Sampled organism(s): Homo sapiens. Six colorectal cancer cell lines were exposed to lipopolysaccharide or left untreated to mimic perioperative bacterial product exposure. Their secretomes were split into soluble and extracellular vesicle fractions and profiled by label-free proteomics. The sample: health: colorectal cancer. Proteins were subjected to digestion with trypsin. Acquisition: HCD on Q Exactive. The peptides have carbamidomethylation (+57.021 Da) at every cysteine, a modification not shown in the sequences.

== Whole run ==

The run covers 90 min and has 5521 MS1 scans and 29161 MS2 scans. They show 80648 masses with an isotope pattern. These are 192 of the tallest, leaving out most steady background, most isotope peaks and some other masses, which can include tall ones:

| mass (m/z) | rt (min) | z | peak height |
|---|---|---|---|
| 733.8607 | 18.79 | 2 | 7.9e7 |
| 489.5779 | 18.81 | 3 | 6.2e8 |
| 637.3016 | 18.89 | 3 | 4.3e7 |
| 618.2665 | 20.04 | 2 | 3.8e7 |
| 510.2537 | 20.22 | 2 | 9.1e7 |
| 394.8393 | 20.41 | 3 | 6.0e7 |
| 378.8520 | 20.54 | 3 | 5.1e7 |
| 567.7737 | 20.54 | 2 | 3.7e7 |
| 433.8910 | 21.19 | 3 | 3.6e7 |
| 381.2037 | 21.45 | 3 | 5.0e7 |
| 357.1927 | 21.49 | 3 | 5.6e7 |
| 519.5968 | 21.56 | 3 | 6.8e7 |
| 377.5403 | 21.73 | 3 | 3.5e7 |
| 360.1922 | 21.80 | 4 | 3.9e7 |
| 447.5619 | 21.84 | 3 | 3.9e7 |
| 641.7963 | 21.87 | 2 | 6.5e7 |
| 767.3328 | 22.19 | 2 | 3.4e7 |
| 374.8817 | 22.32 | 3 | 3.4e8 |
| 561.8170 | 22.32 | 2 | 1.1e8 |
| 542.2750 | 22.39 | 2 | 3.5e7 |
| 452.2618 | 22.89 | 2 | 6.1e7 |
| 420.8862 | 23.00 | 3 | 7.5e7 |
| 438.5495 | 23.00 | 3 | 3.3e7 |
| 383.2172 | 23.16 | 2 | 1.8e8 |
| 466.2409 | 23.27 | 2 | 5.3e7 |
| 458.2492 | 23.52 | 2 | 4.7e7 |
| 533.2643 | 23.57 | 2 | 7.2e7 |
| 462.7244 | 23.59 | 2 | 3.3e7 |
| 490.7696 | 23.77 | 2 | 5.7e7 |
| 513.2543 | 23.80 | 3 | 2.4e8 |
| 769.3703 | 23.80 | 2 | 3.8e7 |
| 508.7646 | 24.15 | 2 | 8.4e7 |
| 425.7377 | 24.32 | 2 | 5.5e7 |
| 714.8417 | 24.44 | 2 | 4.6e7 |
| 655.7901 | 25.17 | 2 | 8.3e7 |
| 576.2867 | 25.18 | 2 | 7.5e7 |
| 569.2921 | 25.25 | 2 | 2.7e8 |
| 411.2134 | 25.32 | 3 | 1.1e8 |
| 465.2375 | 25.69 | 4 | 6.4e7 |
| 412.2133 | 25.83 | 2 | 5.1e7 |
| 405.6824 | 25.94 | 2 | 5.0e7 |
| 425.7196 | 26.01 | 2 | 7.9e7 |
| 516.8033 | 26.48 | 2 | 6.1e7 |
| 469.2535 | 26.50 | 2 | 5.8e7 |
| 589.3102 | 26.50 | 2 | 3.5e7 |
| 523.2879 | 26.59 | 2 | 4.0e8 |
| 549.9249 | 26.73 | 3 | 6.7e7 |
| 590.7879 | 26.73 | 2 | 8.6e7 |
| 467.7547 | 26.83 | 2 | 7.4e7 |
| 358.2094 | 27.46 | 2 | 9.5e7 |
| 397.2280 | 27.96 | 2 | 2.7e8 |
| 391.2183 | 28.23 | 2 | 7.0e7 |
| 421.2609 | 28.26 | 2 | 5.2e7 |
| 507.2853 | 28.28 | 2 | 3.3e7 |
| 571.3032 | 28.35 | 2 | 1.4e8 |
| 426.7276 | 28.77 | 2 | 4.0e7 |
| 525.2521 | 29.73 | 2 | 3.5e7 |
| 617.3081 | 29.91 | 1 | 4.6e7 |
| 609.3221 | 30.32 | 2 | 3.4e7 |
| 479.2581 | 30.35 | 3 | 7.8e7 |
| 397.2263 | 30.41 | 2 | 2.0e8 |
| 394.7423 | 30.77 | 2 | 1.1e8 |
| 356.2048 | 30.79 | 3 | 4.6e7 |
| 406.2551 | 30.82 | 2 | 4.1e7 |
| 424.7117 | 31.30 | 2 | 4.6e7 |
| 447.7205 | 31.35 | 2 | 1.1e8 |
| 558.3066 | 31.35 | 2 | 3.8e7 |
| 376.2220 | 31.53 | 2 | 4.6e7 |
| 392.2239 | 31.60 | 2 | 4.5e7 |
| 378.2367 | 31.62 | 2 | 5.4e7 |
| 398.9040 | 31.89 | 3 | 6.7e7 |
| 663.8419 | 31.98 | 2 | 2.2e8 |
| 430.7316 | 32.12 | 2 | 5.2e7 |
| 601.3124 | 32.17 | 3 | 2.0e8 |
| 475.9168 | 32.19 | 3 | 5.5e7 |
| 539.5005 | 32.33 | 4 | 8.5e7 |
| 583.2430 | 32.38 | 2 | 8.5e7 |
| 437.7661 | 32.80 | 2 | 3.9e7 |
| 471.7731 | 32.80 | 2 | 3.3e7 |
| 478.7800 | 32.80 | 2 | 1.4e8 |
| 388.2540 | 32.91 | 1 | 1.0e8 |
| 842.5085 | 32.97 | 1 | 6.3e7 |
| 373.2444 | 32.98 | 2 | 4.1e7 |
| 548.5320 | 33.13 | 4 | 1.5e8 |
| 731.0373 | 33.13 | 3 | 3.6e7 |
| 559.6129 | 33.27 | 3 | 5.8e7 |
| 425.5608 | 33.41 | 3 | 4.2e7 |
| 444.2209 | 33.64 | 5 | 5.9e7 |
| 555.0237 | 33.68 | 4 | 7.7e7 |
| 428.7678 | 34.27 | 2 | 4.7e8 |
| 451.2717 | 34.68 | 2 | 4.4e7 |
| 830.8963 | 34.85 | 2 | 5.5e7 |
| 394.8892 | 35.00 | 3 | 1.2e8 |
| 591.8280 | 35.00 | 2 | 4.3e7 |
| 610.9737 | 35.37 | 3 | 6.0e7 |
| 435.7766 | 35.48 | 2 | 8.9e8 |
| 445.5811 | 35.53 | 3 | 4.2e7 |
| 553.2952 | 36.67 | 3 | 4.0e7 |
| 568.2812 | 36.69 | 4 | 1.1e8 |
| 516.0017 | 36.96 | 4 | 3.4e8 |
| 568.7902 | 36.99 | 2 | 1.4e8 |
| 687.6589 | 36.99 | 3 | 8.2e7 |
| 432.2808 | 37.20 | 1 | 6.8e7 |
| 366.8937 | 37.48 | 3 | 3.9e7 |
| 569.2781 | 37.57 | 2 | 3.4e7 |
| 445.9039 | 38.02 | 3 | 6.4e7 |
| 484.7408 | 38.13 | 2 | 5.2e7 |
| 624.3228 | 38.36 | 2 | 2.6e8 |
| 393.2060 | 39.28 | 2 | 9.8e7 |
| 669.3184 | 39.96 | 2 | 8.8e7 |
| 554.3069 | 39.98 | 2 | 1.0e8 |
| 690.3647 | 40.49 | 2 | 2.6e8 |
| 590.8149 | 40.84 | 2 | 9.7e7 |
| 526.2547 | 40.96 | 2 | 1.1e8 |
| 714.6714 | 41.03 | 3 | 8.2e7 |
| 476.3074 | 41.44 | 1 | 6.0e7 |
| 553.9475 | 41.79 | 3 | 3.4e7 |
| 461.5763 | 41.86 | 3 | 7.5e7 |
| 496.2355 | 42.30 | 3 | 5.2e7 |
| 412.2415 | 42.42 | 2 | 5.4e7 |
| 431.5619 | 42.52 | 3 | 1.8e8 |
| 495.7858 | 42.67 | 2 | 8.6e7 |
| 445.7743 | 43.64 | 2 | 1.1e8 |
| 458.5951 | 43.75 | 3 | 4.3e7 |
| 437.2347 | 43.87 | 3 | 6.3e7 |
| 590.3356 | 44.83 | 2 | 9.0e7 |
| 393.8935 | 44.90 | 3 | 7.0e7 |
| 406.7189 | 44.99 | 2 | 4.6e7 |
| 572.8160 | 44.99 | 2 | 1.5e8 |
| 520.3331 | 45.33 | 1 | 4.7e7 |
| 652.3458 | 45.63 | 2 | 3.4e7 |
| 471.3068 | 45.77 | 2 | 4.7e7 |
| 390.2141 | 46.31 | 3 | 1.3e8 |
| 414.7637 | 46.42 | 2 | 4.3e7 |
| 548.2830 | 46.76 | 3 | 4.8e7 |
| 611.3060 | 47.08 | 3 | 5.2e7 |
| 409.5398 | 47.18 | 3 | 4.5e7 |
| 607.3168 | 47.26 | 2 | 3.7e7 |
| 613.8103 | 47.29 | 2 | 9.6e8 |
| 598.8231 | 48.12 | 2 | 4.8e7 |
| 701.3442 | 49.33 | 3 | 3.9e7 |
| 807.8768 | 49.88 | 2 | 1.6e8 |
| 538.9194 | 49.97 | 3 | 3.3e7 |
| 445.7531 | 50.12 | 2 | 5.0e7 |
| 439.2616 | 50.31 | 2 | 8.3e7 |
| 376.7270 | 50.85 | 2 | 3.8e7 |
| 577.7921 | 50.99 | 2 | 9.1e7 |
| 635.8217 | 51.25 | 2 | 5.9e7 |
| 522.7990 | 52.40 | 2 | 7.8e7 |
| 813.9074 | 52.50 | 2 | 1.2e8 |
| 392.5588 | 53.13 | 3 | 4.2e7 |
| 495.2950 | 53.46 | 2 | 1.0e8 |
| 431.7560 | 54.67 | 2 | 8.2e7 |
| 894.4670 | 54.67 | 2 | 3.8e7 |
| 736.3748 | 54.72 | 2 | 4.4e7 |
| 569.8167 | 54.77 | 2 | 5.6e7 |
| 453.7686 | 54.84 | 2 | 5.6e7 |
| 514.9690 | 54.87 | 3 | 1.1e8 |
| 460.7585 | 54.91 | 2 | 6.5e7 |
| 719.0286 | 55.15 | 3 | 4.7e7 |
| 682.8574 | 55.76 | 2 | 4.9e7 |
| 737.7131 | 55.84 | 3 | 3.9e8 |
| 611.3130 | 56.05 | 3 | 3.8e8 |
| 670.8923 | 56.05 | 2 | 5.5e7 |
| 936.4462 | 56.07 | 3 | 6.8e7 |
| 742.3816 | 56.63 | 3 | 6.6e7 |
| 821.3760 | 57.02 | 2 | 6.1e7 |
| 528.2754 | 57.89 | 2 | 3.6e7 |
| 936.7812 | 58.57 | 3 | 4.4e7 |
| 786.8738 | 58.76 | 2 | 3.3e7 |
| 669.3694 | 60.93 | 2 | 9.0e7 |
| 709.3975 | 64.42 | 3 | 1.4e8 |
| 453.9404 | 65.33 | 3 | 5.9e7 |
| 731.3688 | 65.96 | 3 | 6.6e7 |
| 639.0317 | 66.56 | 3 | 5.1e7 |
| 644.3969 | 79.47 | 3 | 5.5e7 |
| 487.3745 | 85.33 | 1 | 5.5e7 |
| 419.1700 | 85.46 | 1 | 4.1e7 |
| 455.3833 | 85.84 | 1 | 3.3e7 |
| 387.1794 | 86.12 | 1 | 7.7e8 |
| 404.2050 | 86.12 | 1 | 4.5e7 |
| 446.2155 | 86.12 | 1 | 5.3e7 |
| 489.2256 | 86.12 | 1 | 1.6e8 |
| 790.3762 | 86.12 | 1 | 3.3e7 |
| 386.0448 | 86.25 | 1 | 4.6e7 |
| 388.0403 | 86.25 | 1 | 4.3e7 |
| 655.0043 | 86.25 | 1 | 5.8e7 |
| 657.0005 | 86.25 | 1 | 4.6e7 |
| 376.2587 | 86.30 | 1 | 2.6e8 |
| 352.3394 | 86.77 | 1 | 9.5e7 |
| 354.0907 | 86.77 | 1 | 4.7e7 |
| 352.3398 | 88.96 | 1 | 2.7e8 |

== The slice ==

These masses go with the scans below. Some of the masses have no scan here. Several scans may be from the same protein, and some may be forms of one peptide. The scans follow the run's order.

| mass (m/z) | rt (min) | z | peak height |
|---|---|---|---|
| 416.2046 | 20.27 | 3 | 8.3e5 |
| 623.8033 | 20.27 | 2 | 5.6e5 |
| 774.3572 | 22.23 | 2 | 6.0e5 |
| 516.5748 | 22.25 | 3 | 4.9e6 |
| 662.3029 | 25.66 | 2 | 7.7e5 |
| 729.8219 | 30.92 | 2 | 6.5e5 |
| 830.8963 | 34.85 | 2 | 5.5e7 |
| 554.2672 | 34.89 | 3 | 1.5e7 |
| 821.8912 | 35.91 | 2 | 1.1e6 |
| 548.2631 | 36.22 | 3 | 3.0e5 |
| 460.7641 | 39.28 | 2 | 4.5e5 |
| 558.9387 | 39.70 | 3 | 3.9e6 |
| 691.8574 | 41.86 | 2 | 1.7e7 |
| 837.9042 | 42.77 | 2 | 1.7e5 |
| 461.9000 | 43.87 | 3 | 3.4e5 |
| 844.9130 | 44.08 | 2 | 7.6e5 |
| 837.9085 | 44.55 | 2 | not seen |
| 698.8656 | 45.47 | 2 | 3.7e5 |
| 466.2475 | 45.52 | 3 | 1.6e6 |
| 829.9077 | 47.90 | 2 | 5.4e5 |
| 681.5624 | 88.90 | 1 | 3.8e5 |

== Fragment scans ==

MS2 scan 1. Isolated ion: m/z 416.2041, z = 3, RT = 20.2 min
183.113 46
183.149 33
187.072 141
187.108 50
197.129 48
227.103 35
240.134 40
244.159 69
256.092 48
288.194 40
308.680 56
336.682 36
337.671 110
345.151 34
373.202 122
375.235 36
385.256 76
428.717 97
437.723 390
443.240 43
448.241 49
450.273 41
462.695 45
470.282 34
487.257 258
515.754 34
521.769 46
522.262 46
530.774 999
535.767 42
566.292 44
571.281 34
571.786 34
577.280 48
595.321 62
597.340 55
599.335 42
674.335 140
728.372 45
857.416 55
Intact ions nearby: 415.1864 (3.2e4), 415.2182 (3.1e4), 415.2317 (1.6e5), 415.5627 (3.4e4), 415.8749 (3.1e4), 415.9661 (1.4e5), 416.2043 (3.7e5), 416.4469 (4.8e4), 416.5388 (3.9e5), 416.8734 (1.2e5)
Proposed peptide: DASVEEEGVRR
Match confidence: very strong, 99%
Source protein: Cystatin-C (CST3, P01034)
Assigned peaks: 530.774 = y9++; 437.723 = y7++; 487.257 = y8++; 187.072 = b2; 373.202 = y6++; 428.717 = y7-H2O++; 244.159 = y4++; 308.680 = y5++; 857.416 = y7-NH3; 187.108 = internal SV; 256.092 = b3-H2O; 522.262 = y9-NH3++; 521.769 = y9-H2O++; 728.372 = y6-NH3; 566.292 = y10++; 470.282 = y4-NH3

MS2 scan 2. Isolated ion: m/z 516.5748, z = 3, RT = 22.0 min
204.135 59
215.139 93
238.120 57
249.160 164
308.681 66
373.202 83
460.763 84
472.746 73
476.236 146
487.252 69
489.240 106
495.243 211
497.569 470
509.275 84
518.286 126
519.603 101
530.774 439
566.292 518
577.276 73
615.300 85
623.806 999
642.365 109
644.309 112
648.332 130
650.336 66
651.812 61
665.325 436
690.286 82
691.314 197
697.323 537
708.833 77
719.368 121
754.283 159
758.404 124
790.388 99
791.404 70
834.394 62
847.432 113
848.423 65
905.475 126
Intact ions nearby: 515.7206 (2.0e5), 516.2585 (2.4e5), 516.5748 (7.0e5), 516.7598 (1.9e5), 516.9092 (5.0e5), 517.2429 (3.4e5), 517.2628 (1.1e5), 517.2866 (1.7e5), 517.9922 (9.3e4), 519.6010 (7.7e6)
Relative to scan 1, the neutral mass is about 301.11 Da heavier. The peaks in common include that scan's y5++, y6++, y8++, y9++ and y10++.
Proposed peptide: GPM[Oxidation]DASVEEEGVRR
Match confidence: very strong, 99%
Source protein: Cystatin-C (CST3, P01034)
Assigned peaks: 623.806 = y11++; 697.323 = y12++; 566.292 = y10++; 497.569 = y13+++; 530.774 = y9++; 665.325 = y12-CH4SO++; 495.243 = p-CH4SO+++; 373.202 = y6++; 487.252 = y8++; 308.681 = y5++; 238.120 = b3-CH4SO

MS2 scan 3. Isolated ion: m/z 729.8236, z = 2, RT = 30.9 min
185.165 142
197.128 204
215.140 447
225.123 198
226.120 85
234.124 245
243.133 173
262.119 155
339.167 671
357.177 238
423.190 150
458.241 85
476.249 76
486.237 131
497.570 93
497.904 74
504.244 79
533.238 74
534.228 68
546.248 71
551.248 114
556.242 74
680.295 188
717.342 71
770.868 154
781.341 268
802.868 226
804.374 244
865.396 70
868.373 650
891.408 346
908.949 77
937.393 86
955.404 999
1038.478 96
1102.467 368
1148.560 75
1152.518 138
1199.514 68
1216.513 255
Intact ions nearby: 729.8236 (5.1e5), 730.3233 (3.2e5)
Proposed peptide: ELNFSSTEQM[Oxidation]EK
Match confidence: very strong, 99%
Source protein: Retinal rod rhodopsin-sensitive cGMP 3',5'-cyclic phosphodiesterase subunit delta (PDE6D, O43924)
Assigned peaks: 955.404 = y8; 339.167 = b3-H2O; 868.373 = y7; 215.140 = a2; 1102.467 = y9; 891.408 = y8-CH4SO; 781.341 = y6; 1216.513 = y10; 234.124 = internal NF-CO; 804.374 = y7-CH4SO; 357.177 = b3; 225.123 = b2-H2O; 680.295 = y5; 243.133 = b2; 262.119 = internal NF; 423.190 = y3; 1152.518 = y10-CH4SO; 486.237 = b4-H2O; 551.248 = y4; 1038.478 = y9-CH4SO; 937.393 = y8-H2O; 504.244 = b4; 476.249 = a4; 533.238 = y4-H2O; 717.342 = y6-CH4SO; 534.228 = y4-NH3

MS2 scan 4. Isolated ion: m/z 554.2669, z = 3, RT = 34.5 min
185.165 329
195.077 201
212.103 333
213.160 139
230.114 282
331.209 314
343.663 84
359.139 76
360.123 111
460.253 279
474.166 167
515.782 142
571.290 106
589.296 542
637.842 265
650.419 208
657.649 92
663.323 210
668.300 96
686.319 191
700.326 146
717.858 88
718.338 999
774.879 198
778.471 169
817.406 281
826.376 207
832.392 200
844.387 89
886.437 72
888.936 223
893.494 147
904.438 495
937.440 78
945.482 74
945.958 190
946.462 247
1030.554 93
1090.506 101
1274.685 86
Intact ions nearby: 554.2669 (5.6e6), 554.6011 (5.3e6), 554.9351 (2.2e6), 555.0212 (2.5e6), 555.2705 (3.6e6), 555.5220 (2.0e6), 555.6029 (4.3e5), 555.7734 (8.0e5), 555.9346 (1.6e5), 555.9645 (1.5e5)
Proposed peptide: LVGGPM[Oxidation]DASVEEEGVR
Match confidence: very strong, 99%
Source protein: Cystatin-C (CST3, P01034)
Assigned peaks: 718.338 = y6; 589.296 = y5; 904.438 = y8; 212.103 = internal GGP; 185.165 = a2; 331.209 = y3; 817.406 = y7; 460.253 = y4; 826.376 = b9-H2O; 686.319 = b7; 700.326 = y6-H2O; 213.160 = b2; 360.123 = internal PM[Oxidation]D; 571.290 = b6; 1090.506 = y10; 844.387 = b9; 359.139 = internal GGPM[Oxidation]
Further peaks fit a co-eluting peptide: TQPNLDNCPFHDQPHLKR [z=4] - 230.114 = b2; 778.471 = y6; 893.494 = y7; 1030.554 = y8; 1274.685 = y10

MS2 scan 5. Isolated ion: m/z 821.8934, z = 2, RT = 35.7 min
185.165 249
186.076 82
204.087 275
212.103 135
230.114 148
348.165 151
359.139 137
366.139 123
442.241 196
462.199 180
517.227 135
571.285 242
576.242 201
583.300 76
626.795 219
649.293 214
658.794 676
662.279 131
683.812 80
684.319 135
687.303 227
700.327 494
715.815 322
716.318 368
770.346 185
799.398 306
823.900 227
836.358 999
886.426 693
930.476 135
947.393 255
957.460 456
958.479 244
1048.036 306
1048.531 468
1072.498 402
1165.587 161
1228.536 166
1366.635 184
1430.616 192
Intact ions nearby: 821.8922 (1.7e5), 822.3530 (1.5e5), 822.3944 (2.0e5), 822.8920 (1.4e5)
Relative to scan 4, the neutral mass is about 18.01 Da lighter. Shared peaks include scan 4's b6. Moved by the same mass: scan 4's y4 to 442.241, y6 to 700.327, y7 to 799.398, y8 to 886.426.
Proposed peptide: LVGGPM[Oxidation]DASVEEE[Dehydrated]GVR
Match confidence: moderate, 75%
Alternative assignments: LVGGPM[Oxidation]DASVEE[Dehydrated]EGVR - very weak, 5%
Source protein: Cystatin-C (CST3, P01034)
Assigned peaks (best match): 886.426 = y8; 658.794 = y12++; 700.327 = y6; 957.460 = y9; 1072.498 = b11; 716.318 = y14++ 13C; 715.815 = y14++; 799.398 = y7; 185.165 = a2; 571.285 = b6; 687.303 = y13++; 626.795 = y12-CH4SO++; 442.241 = y4; 1430.616 = y14; 359.139 = internal GGPM[Oxidation]; 212.103 = internal GGP; 683.812 = y14-CH4SO++

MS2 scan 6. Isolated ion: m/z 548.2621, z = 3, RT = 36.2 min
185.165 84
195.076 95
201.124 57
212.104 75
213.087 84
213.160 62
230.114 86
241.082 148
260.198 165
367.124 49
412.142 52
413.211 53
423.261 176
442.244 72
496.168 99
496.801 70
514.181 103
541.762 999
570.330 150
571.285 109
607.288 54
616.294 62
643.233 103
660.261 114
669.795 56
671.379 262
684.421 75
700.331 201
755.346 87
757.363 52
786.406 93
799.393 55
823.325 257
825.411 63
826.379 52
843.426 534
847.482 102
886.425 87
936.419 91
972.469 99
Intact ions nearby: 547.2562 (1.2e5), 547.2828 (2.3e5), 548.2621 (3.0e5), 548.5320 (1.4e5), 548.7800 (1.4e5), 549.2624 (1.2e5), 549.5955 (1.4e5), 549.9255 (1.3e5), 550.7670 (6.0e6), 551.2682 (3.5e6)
Proposed peptide: LVGGPM[Oxidation]DASVEEE[Dehydrated]GVR
Match confidence: very weak, 30%
Alternative assignments: LVGGPM[Oxidation]DASVEE[Dehydrated]EGVR - very weak, 5%
Source protein: Cystatin-C (CST3, P01034), if the peptide is right
Assigned peaks (best match): 700.331 = y6; 571.285 = b6; 886.425 = y8; 185.165 = a2; 442.244 = y4; 213.160 = b2; 799.393 = y7; 757.363 = b8; 826.379 = b9-H2O

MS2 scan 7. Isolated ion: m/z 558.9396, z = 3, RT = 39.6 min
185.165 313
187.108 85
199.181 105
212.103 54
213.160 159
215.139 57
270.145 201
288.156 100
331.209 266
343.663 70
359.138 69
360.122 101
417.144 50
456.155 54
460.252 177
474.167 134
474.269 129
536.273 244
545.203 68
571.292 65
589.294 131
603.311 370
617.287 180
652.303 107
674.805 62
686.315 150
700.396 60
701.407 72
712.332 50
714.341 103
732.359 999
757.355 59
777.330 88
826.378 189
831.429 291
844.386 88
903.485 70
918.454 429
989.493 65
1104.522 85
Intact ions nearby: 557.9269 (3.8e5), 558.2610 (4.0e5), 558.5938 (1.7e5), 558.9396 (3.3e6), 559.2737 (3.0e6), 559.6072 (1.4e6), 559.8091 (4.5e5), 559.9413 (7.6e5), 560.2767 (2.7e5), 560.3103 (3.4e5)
Proposed peptide: LVGGPM[Oxidation]DASVEE[Methyl]EGVR
Match confidence: very weak, 35%
Alternative assignments: LVGGPM[Oxidation]DASVEEE[Methyl]GVR - very weak, 30%; LVGGPM[Oxidation]DASVE[Methyl]EEGVR - very weak, 25%
Source protein: Cystatin-C (CST3, P01034)
Assigned peaks (best match): 732.359 = y6; 918.454 = y8; 603.311 = y5; 185.165 = a2; 831.429 = y7; 331.209 = y3; 826.378 = b9-H2O; 460.252 = y4; 213.160 = b2; 686.315 = b7; 714.341 = y6-H2O; 360.122 = internal PM[Oxidation]D; 844.386 = b9; 1104.522 = y10; 187.108 = internal SV; 359.138 = internal GGPM[Oxidation]; 989.493 = y9; 571.292 = b6; 674.805 = y12++; 757.355 = b8; 212.103 = internal GGP; 417.144 = internal GPM[Oxidation]D

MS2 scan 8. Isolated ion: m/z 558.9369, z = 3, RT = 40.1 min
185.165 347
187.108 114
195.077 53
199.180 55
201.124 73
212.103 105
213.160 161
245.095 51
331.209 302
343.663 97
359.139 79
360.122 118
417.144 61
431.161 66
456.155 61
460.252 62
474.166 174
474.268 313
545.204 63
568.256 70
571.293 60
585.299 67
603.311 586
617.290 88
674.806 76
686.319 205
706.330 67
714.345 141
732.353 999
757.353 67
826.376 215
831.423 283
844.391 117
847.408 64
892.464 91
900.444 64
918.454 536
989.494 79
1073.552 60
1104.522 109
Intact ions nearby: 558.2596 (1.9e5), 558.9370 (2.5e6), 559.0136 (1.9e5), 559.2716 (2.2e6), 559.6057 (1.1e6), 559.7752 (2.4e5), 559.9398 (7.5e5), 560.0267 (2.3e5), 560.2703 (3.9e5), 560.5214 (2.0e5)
Relative to scan 4, this peptide measures about 14.01 Da heavier. Recurring here: scan 4's b2, b6, b7, b9 and y3. Moved by the same mass: that scan's y4 to 474.268, y5 to 603.311, y6 to 732.353, y7 to 831.423, y8 to 918.454.
Proposed peptide: LVGGPM[Oxidation]DASVEEE[Methyl]GVR
Match confidence: moderate, 65%
Alternative assignments: LVGGPM[Oxidation]DASVEE[Methyl]EGVR - very weak, 20%
Source protein: Cystatin-C (CST3, P01034)
Assigned peaks (best match): 732.353 = y6; 603.311 = y5; 918.454 = y8; 185.165 = a2; 474.268 = y4; 331.209 = y3; 831.423 = y7; 826.376 = b9-H2O; 686.319 = b7; 213.160 = b2; 714.345 = y6-H2O; 360.122 = internal PM[Oxidation]D; 844.391 = b9; 187.108 = internal SV; 1104.522 = y10; 212.103 = internal GGP; 359.139 = internal GGPM[Oxidation]; 989.494 = y9; 674.806 = y12++; 585.299 = y5-H2O; 757.353 = b8; 431.161 = internal PM[Oxidation]DA; 900.444 = y8-H2O; 417.144 = internal GPM[Oxidation]D; 571.293 = b6; 245.095 = internal PM[Oxidation]

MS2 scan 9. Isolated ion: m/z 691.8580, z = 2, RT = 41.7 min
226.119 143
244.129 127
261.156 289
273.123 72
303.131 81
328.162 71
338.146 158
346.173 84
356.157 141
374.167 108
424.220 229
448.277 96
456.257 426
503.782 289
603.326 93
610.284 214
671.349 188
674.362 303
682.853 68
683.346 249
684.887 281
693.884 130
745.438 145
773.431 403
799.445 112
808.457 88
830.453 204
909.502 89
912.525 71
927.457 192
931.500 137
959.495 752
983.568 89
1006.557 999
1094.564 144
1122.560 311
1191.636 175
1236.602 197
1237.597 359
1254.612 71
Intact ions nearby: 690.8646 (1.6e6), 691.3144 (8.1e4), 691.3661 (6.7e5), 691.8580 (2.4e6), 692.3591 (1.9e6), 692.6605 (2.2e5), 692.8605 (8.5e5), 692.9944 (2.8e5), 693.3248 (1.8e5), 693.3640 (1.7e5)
Proposed peptide: RALDFAVGEYNK
Match confidence: very strong, 99%
Source protein: Cystatin-C (CST3, P01034)
Assigned peaks: 959.495 = b9; 456.257 = b4; 773.431 = b7; 1122.560 = b10; 674.362 = b6; 261.156 = y2; 683.346 = p-NH3++; 424.220 = y3; 610.284 = y5; 830.453 = b8; 1236.602 = b11; 927.457 = y8; 745.438 = a7; 1094.564 = a10; 931.500 = a9; 244.129 = y2-NH3; 603.326 = b5; 346.173 = y6-H2O++; 682.853 = p-H2O++
Further peaks fit a co-eluting peptide: STGGAPTFNVTVTK [z=2] - 303.131 = b4; 374.167 = b5; 448.277 = y4; 808.457 = y7; 909.502 = y8; 1006.557 = y9; 1191.636 = y12

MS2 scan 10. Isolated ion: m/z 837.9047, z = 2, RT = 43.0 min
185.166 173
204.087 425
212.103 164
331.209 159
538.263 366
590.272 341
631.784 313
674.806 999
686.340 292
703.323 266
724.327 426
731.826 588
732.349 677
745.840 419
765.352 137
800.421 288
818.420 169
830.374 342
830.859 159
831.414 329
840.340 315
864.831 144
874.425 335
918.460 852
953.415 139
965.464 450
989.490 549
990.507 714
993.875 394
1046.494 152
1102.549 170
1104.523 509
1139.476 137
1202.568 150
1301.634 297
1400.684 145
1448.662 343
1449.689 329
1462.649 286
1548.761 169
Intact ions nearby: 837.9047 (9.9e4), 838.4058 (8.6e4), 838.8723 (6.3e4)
Proposed peptide: LVGGPM[Oxidation]DASVEE[Methyl]EGVR
Match confidence: very weak, 30%
Alternative assignments: LVGGPM[Oxidation]DASVE[Methyl]EEGVR - very weak, 30%; LVGGPM[Oxidation]DASVEEE[Methyl]GVR - very weak, 30%
Source protein: Cystatin-C (CST3, P01034)
Assigned peaks (best match): 674.806 = y12++; 918.460 = y8; 732.349 = y6; 731.826 = y14++; 989.490 = y9; 1104.523 = y10; 831.414 = y7; 1462.649 = y14; 703.323 = y13++; 185.166 = a2; 212.103 = internal GGP; 331.209 = y3

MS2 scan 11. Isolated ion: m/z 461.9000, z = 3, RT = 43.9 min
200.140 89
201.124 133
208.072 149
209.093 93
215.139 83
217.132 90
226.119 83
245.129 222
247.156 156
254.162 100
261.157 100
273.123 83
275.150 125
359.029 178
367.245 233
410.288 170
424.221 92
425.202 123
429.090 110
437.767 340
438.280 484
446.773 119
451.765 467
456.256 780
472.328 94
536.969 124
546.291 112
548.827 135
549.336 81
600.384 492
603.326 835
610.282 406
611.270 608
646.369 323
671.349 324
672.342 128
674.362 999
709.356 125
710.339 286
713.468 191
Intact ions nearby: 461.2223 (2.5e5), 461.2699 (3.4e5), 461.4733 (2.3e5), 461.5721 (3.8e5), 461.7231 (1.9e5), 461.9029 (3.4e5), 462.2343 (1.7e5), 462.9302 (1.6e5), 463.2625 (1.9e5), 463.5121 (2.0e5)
Against scan 9, the neutral mass is about 0.98 Da heavier. Shared peaks include scan 9's b4, b5 and b6. Shifted by that mass: scan 9's y3 to 425.202, y5 to 611.270.
Proposed peptide: RALDFAVGEYN[Deamidated]K
Match confidence: weak, 60%
Source protein: Cystatin-C (CST3, P01034), if the peptide is right
Assigned peaks: 674.362 = b6; 603.326 = b5; 456.256 = b4; 611.270 = y5; 610.282 = b11-H2O++; 646.369 = a6; 710.339 = y6; 425.202 = y3

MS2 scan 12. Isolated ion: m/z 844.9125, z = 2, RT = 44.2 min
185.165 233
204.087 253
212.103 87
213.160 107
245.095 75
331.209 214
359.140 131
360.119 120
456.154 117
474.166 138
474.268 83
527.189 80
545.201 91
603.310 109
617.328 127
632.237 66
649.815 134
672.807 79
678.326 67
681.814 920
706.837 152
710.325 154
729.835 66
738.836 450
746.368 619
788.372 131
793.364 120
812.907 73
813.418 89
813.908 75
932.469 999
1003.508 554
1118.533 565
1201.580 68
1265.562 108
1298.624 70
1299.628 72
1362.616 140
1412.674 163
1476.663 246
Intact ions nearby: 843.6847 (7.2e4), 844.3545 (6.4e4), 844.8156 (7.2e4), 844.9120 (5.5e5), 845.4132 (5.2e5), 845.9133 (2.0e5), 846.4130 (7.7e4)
Against scan 4, this peptide measures about 28.03 Da heavier. Recurring here: scan 4's b2 and y3. Shifted by that mass: that scan's y5 to 617.328, y6 to 746.368, y8 to 932.469, y10 to 1118.533.
Proposed peptide: LVGGPM[Oxidation]DASVEE[Methyl]E[Methyl]GVR
Match confidence: weak, 50%
Alternative assignments: LVGGPM[Oxidation]DASVE[Methyl]EE[Methyl]GVR - very weak, 35%
Source protein: Cystatin-C (CST3, P01034)
Assigned peaks (best match): 932.469 = y8; 681.814 = y12++; 746.368 = y6; 1118.533 = y10; 1003.508 = y9; 738.836 = y14++; 1476.663 = y14; 185.165 = a2; 331.209 = y3; 1412.674 = y14-CH4SO; 710.325 = y13++; 706.837 = y14-CH4SO++; 1362.616 = y12; 649.815 = y12-CH4SO++; 788.372 = y15++; 359.140 = internal GGPM[Oxidation]; 617.328 = y5; 1265.562 = y11; 213.160 = b2; 212.103 = internal GGP; 474.268 = y4; 672.807 = y12-H2O++; 245.095 = internal PM[Oxidation]; 812.907 = p-CH4SO++; 1299.628 = y12-CH4SO 13C; 1298.624 = y12-CH4SO; 678.326 = y13-CH4SO++; 729.835 = y14-H2O++

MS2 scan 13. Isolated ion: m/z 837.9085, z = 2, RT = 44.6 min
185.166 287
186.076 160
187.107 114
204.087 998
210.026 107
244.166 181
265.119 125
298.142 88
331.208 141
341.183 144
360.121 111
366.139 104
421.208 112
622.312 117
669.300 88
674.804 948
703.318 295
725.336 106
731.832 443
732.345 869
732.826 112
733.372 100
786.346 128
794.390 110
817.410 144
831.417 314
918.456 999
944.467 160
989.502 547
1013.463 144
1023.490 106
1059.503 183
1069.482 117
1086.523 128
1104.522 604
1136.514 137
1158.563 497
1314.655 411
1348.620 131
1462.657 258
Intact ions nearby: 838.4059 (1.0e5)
Proposed peptide: LVGGPM[Oxidation]DASVE[Methyl]EEGVR
Match confidence: very weak, 30%
Alternative assignments: LVGGPM[Oxidation]DASVEE[Methyl]EGVR - very weak, 30%; LVGGPM[Oxidation]DASVEEE[Methyl]GVR - very weak, 30%
Source protein: Cystatin-C (CST3, P01034)
Assigned peaks (best match): 918.456 = y8; 674.804 = y12++; 732.345 = y6; 1104.522 = y10; 989.502 = y9; 731.832 = y14++; 831.417 = y7; 703.318 = y13++; 185.166 = a2; 1462.657 = y14; 331.208 = y3; 1348.620 = y12; 1086.523 = b11; 187.107 = internal SV

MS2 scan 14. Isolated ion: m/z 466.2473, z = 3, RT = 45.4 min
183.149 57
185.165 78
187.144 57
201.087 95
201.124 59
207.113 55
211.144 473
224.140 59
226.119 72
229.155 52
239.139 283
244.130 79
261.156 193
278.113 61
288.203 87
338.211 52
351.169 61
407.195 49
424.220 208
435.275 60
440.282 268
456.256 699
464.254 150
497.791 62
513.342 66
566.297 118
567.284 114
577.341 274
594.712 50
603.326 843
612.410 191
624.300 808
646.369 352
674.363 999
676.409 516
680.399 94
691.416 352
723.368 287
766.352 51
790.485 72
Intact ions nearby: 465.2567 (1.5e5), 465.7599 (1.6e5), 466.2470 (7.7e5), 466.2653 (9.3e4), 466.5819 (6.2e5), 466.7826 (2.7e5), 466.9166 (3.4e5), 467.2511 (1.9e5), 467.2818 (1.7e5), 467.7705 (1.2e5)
Against scan 9, this peptide measures about 14.02 Da heavier. Recurring here: scan 9's b4, b5, b6, y2 and y3. Moved by the same mass: scan 9's y5 to 624.300.
Proposed peptide: RALDFAVGE[Methyl]YNK
Match confidence: strong, 90%
Source protein: Cystatin-C (CST3, P01034)
Assigned peaks: 674.363 = b6; 603.326 = b5; 624.300 = y5; 456.256 = b4; 646.369 = a6; 723.368 = y6; 424.220 = y3; 261.156 = y2; 567.284 = y4; 201.087 = internal GE[Methyl]; 244.130 = y2-NH3; 278.113 = internal YN; 407.195 = y3-NH3

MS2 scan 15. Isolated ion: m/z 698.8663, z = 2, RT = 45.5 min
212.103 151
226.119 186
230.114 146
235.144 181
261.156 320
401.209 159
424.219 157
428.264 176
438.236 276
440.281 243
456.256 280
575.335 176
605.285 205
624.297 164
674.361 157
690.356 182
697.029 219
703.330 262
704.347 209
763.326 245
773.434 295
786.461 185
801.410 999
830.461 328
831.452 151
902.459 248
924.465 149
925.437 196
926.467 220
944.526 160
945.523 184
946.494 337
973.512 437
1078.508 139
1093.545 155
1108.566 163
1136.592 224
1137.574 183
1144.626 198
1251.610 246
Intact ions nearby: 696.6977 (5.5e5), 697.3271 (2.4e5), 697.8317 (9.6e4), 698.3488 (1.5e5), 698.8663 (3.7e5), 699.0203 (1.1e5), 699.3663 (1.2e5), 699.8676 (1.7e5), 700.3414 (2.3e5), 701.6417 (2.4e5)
Same neutral mass as scan 14, in a different charge state and at about the same time. Shared peaks include that scan's b4, b6, y2, y3 and y5.
Proposed peptide: RALDFAVGE[Methyl]YNK
Match confidence: strong, 90%
Source protein: Cystatin-C (CST3, P01034)
Assigned peaks: 973.512 = b9; 830.461 = b8; 261.156 = y2; 773.434 = b7; 456.256 = b4; 1136.592 = b10; 690.356 = p-NH3++; 428.264 = a4; 624.297 = y5; 674.361 = b6; 424.219 = y3

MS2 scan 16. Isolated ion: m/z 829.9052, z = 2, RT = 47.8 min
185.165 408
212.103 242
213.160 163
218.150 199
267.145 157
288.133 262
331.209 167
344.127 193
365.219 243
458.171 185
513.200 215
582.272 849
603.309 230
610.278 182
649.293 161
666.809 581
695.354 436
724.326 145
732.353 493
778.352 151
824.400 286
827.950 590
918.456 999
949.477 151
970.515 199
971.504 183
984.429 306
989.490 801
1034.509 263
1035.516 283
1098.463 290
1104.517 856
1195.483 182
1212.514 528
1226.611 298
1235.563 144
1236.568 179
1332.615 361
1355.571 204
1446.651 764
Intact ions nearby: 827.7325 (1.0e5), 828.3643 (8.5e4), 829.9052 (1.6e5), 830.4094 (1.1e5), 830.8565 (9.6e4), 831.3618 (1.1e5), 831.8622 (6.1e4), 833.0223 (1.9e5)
Proposed peptide: LVGGPMDASVEE[Methyl]EGVR
Match confidence: weak, 45%
Alternative assignments: LVGGPMDASVEEE[Methyl]GVR - weak, 40%
Source protein: Cystatin-C (CST3, P01034)
Assigned peaks (best match): 918.456 = y8; 1104.517 = y10; 989.490 = y9; 1446.651 = y14; 666.809 = y12++; 732.353 = y6; 185.165 = a2; 1332.615 = y12; 212.103 = internal GGP; 603.309 = y5; 344.127 = internal PMD; 1236.568 = y11 13C; 331.209 = y3; 213.160 = b2; 1235.563 = y11

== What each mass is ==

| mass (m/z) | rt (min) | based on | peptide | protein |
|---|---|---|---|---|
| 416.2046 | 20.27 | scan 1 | DASVEEEGVRR | CST3 |
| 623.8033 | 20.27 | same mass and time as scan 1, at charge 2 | DASVEEEGVRR | CST3 |
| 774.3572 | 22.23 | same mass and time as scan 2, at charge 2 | GPM[Oxidation]DASVEEEGVRR | CST3 |
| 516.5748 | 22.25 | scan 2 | GPM[Oxidation]DASVEEEGVRR | CST3 |
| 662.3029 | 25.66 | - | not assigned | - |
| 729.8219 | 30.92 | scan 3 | ELNFSSTEQM[Oxidation]EK | PDE6D |
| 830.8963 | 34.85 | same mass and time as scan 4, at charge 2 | LVGGPM[Oxidation]DASVEEEGVR | CST3 |
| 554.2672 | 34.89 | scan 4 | LVGGPM[Oxidation]DASVEEEGVR | CST3 |
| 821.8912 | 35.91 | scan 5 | LVGGPM[Oxidation]DASVEEE[Dehydrated]GVR (site uncertain) | CST3 |
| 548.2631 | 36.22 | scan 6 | LVGGPM[Oxidation]DASVEEE[Dehydrated]GVR (only a guess) | CST3, if the peptide is right |
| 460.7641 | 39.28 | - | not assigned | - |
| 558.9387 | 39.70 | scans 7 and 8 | LVGGPM[Oxidation]DASVEEE[Methyl]GVR (site uncertain) | CST3 |
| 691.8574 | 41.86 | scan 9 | RALDFAVGEYNK | CST3 |
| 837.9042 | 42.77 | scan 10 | LVGGPM[Oxidation]DASVEE[Methyl]EGVR (site uncertain) | CST3 |
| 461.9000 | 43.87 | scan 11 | RALDFAVGEYN[Deamidated]K (uncertain) | CST3, if the peptide is right |
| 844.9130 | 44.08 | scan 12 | LVGGPM[Oxidation]DASVEE[Methyl]E[Methyl]GVR (site uncertain) | CST3 |
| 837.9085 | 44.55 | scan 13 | LVGGPM[Oxidation]DASVE[Methyl]EEGVR (site uncertain) | CST3 |
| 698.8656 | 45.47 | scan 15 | RALDFAVGE[Methyl]YNK | CST3 |
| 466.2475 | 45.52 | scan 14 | RALDFAVGE[Methyl]YNK | CST3 |
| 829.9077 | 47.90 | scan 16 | LVGGPMDASVEE[Methyl]EGVR (site uncertain) | CST3 |
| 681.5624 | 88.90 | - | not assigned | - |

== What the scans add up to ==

- Scans 1, 2, 4, 5, 7, 8, 9, 10, 12, 13, 14, 15 and 16: 4 peptides of Cystatin-C (CST3, P01034). These scans cover residues 35-62 of its 146 residues. Scans 6 and 11 may belong here too.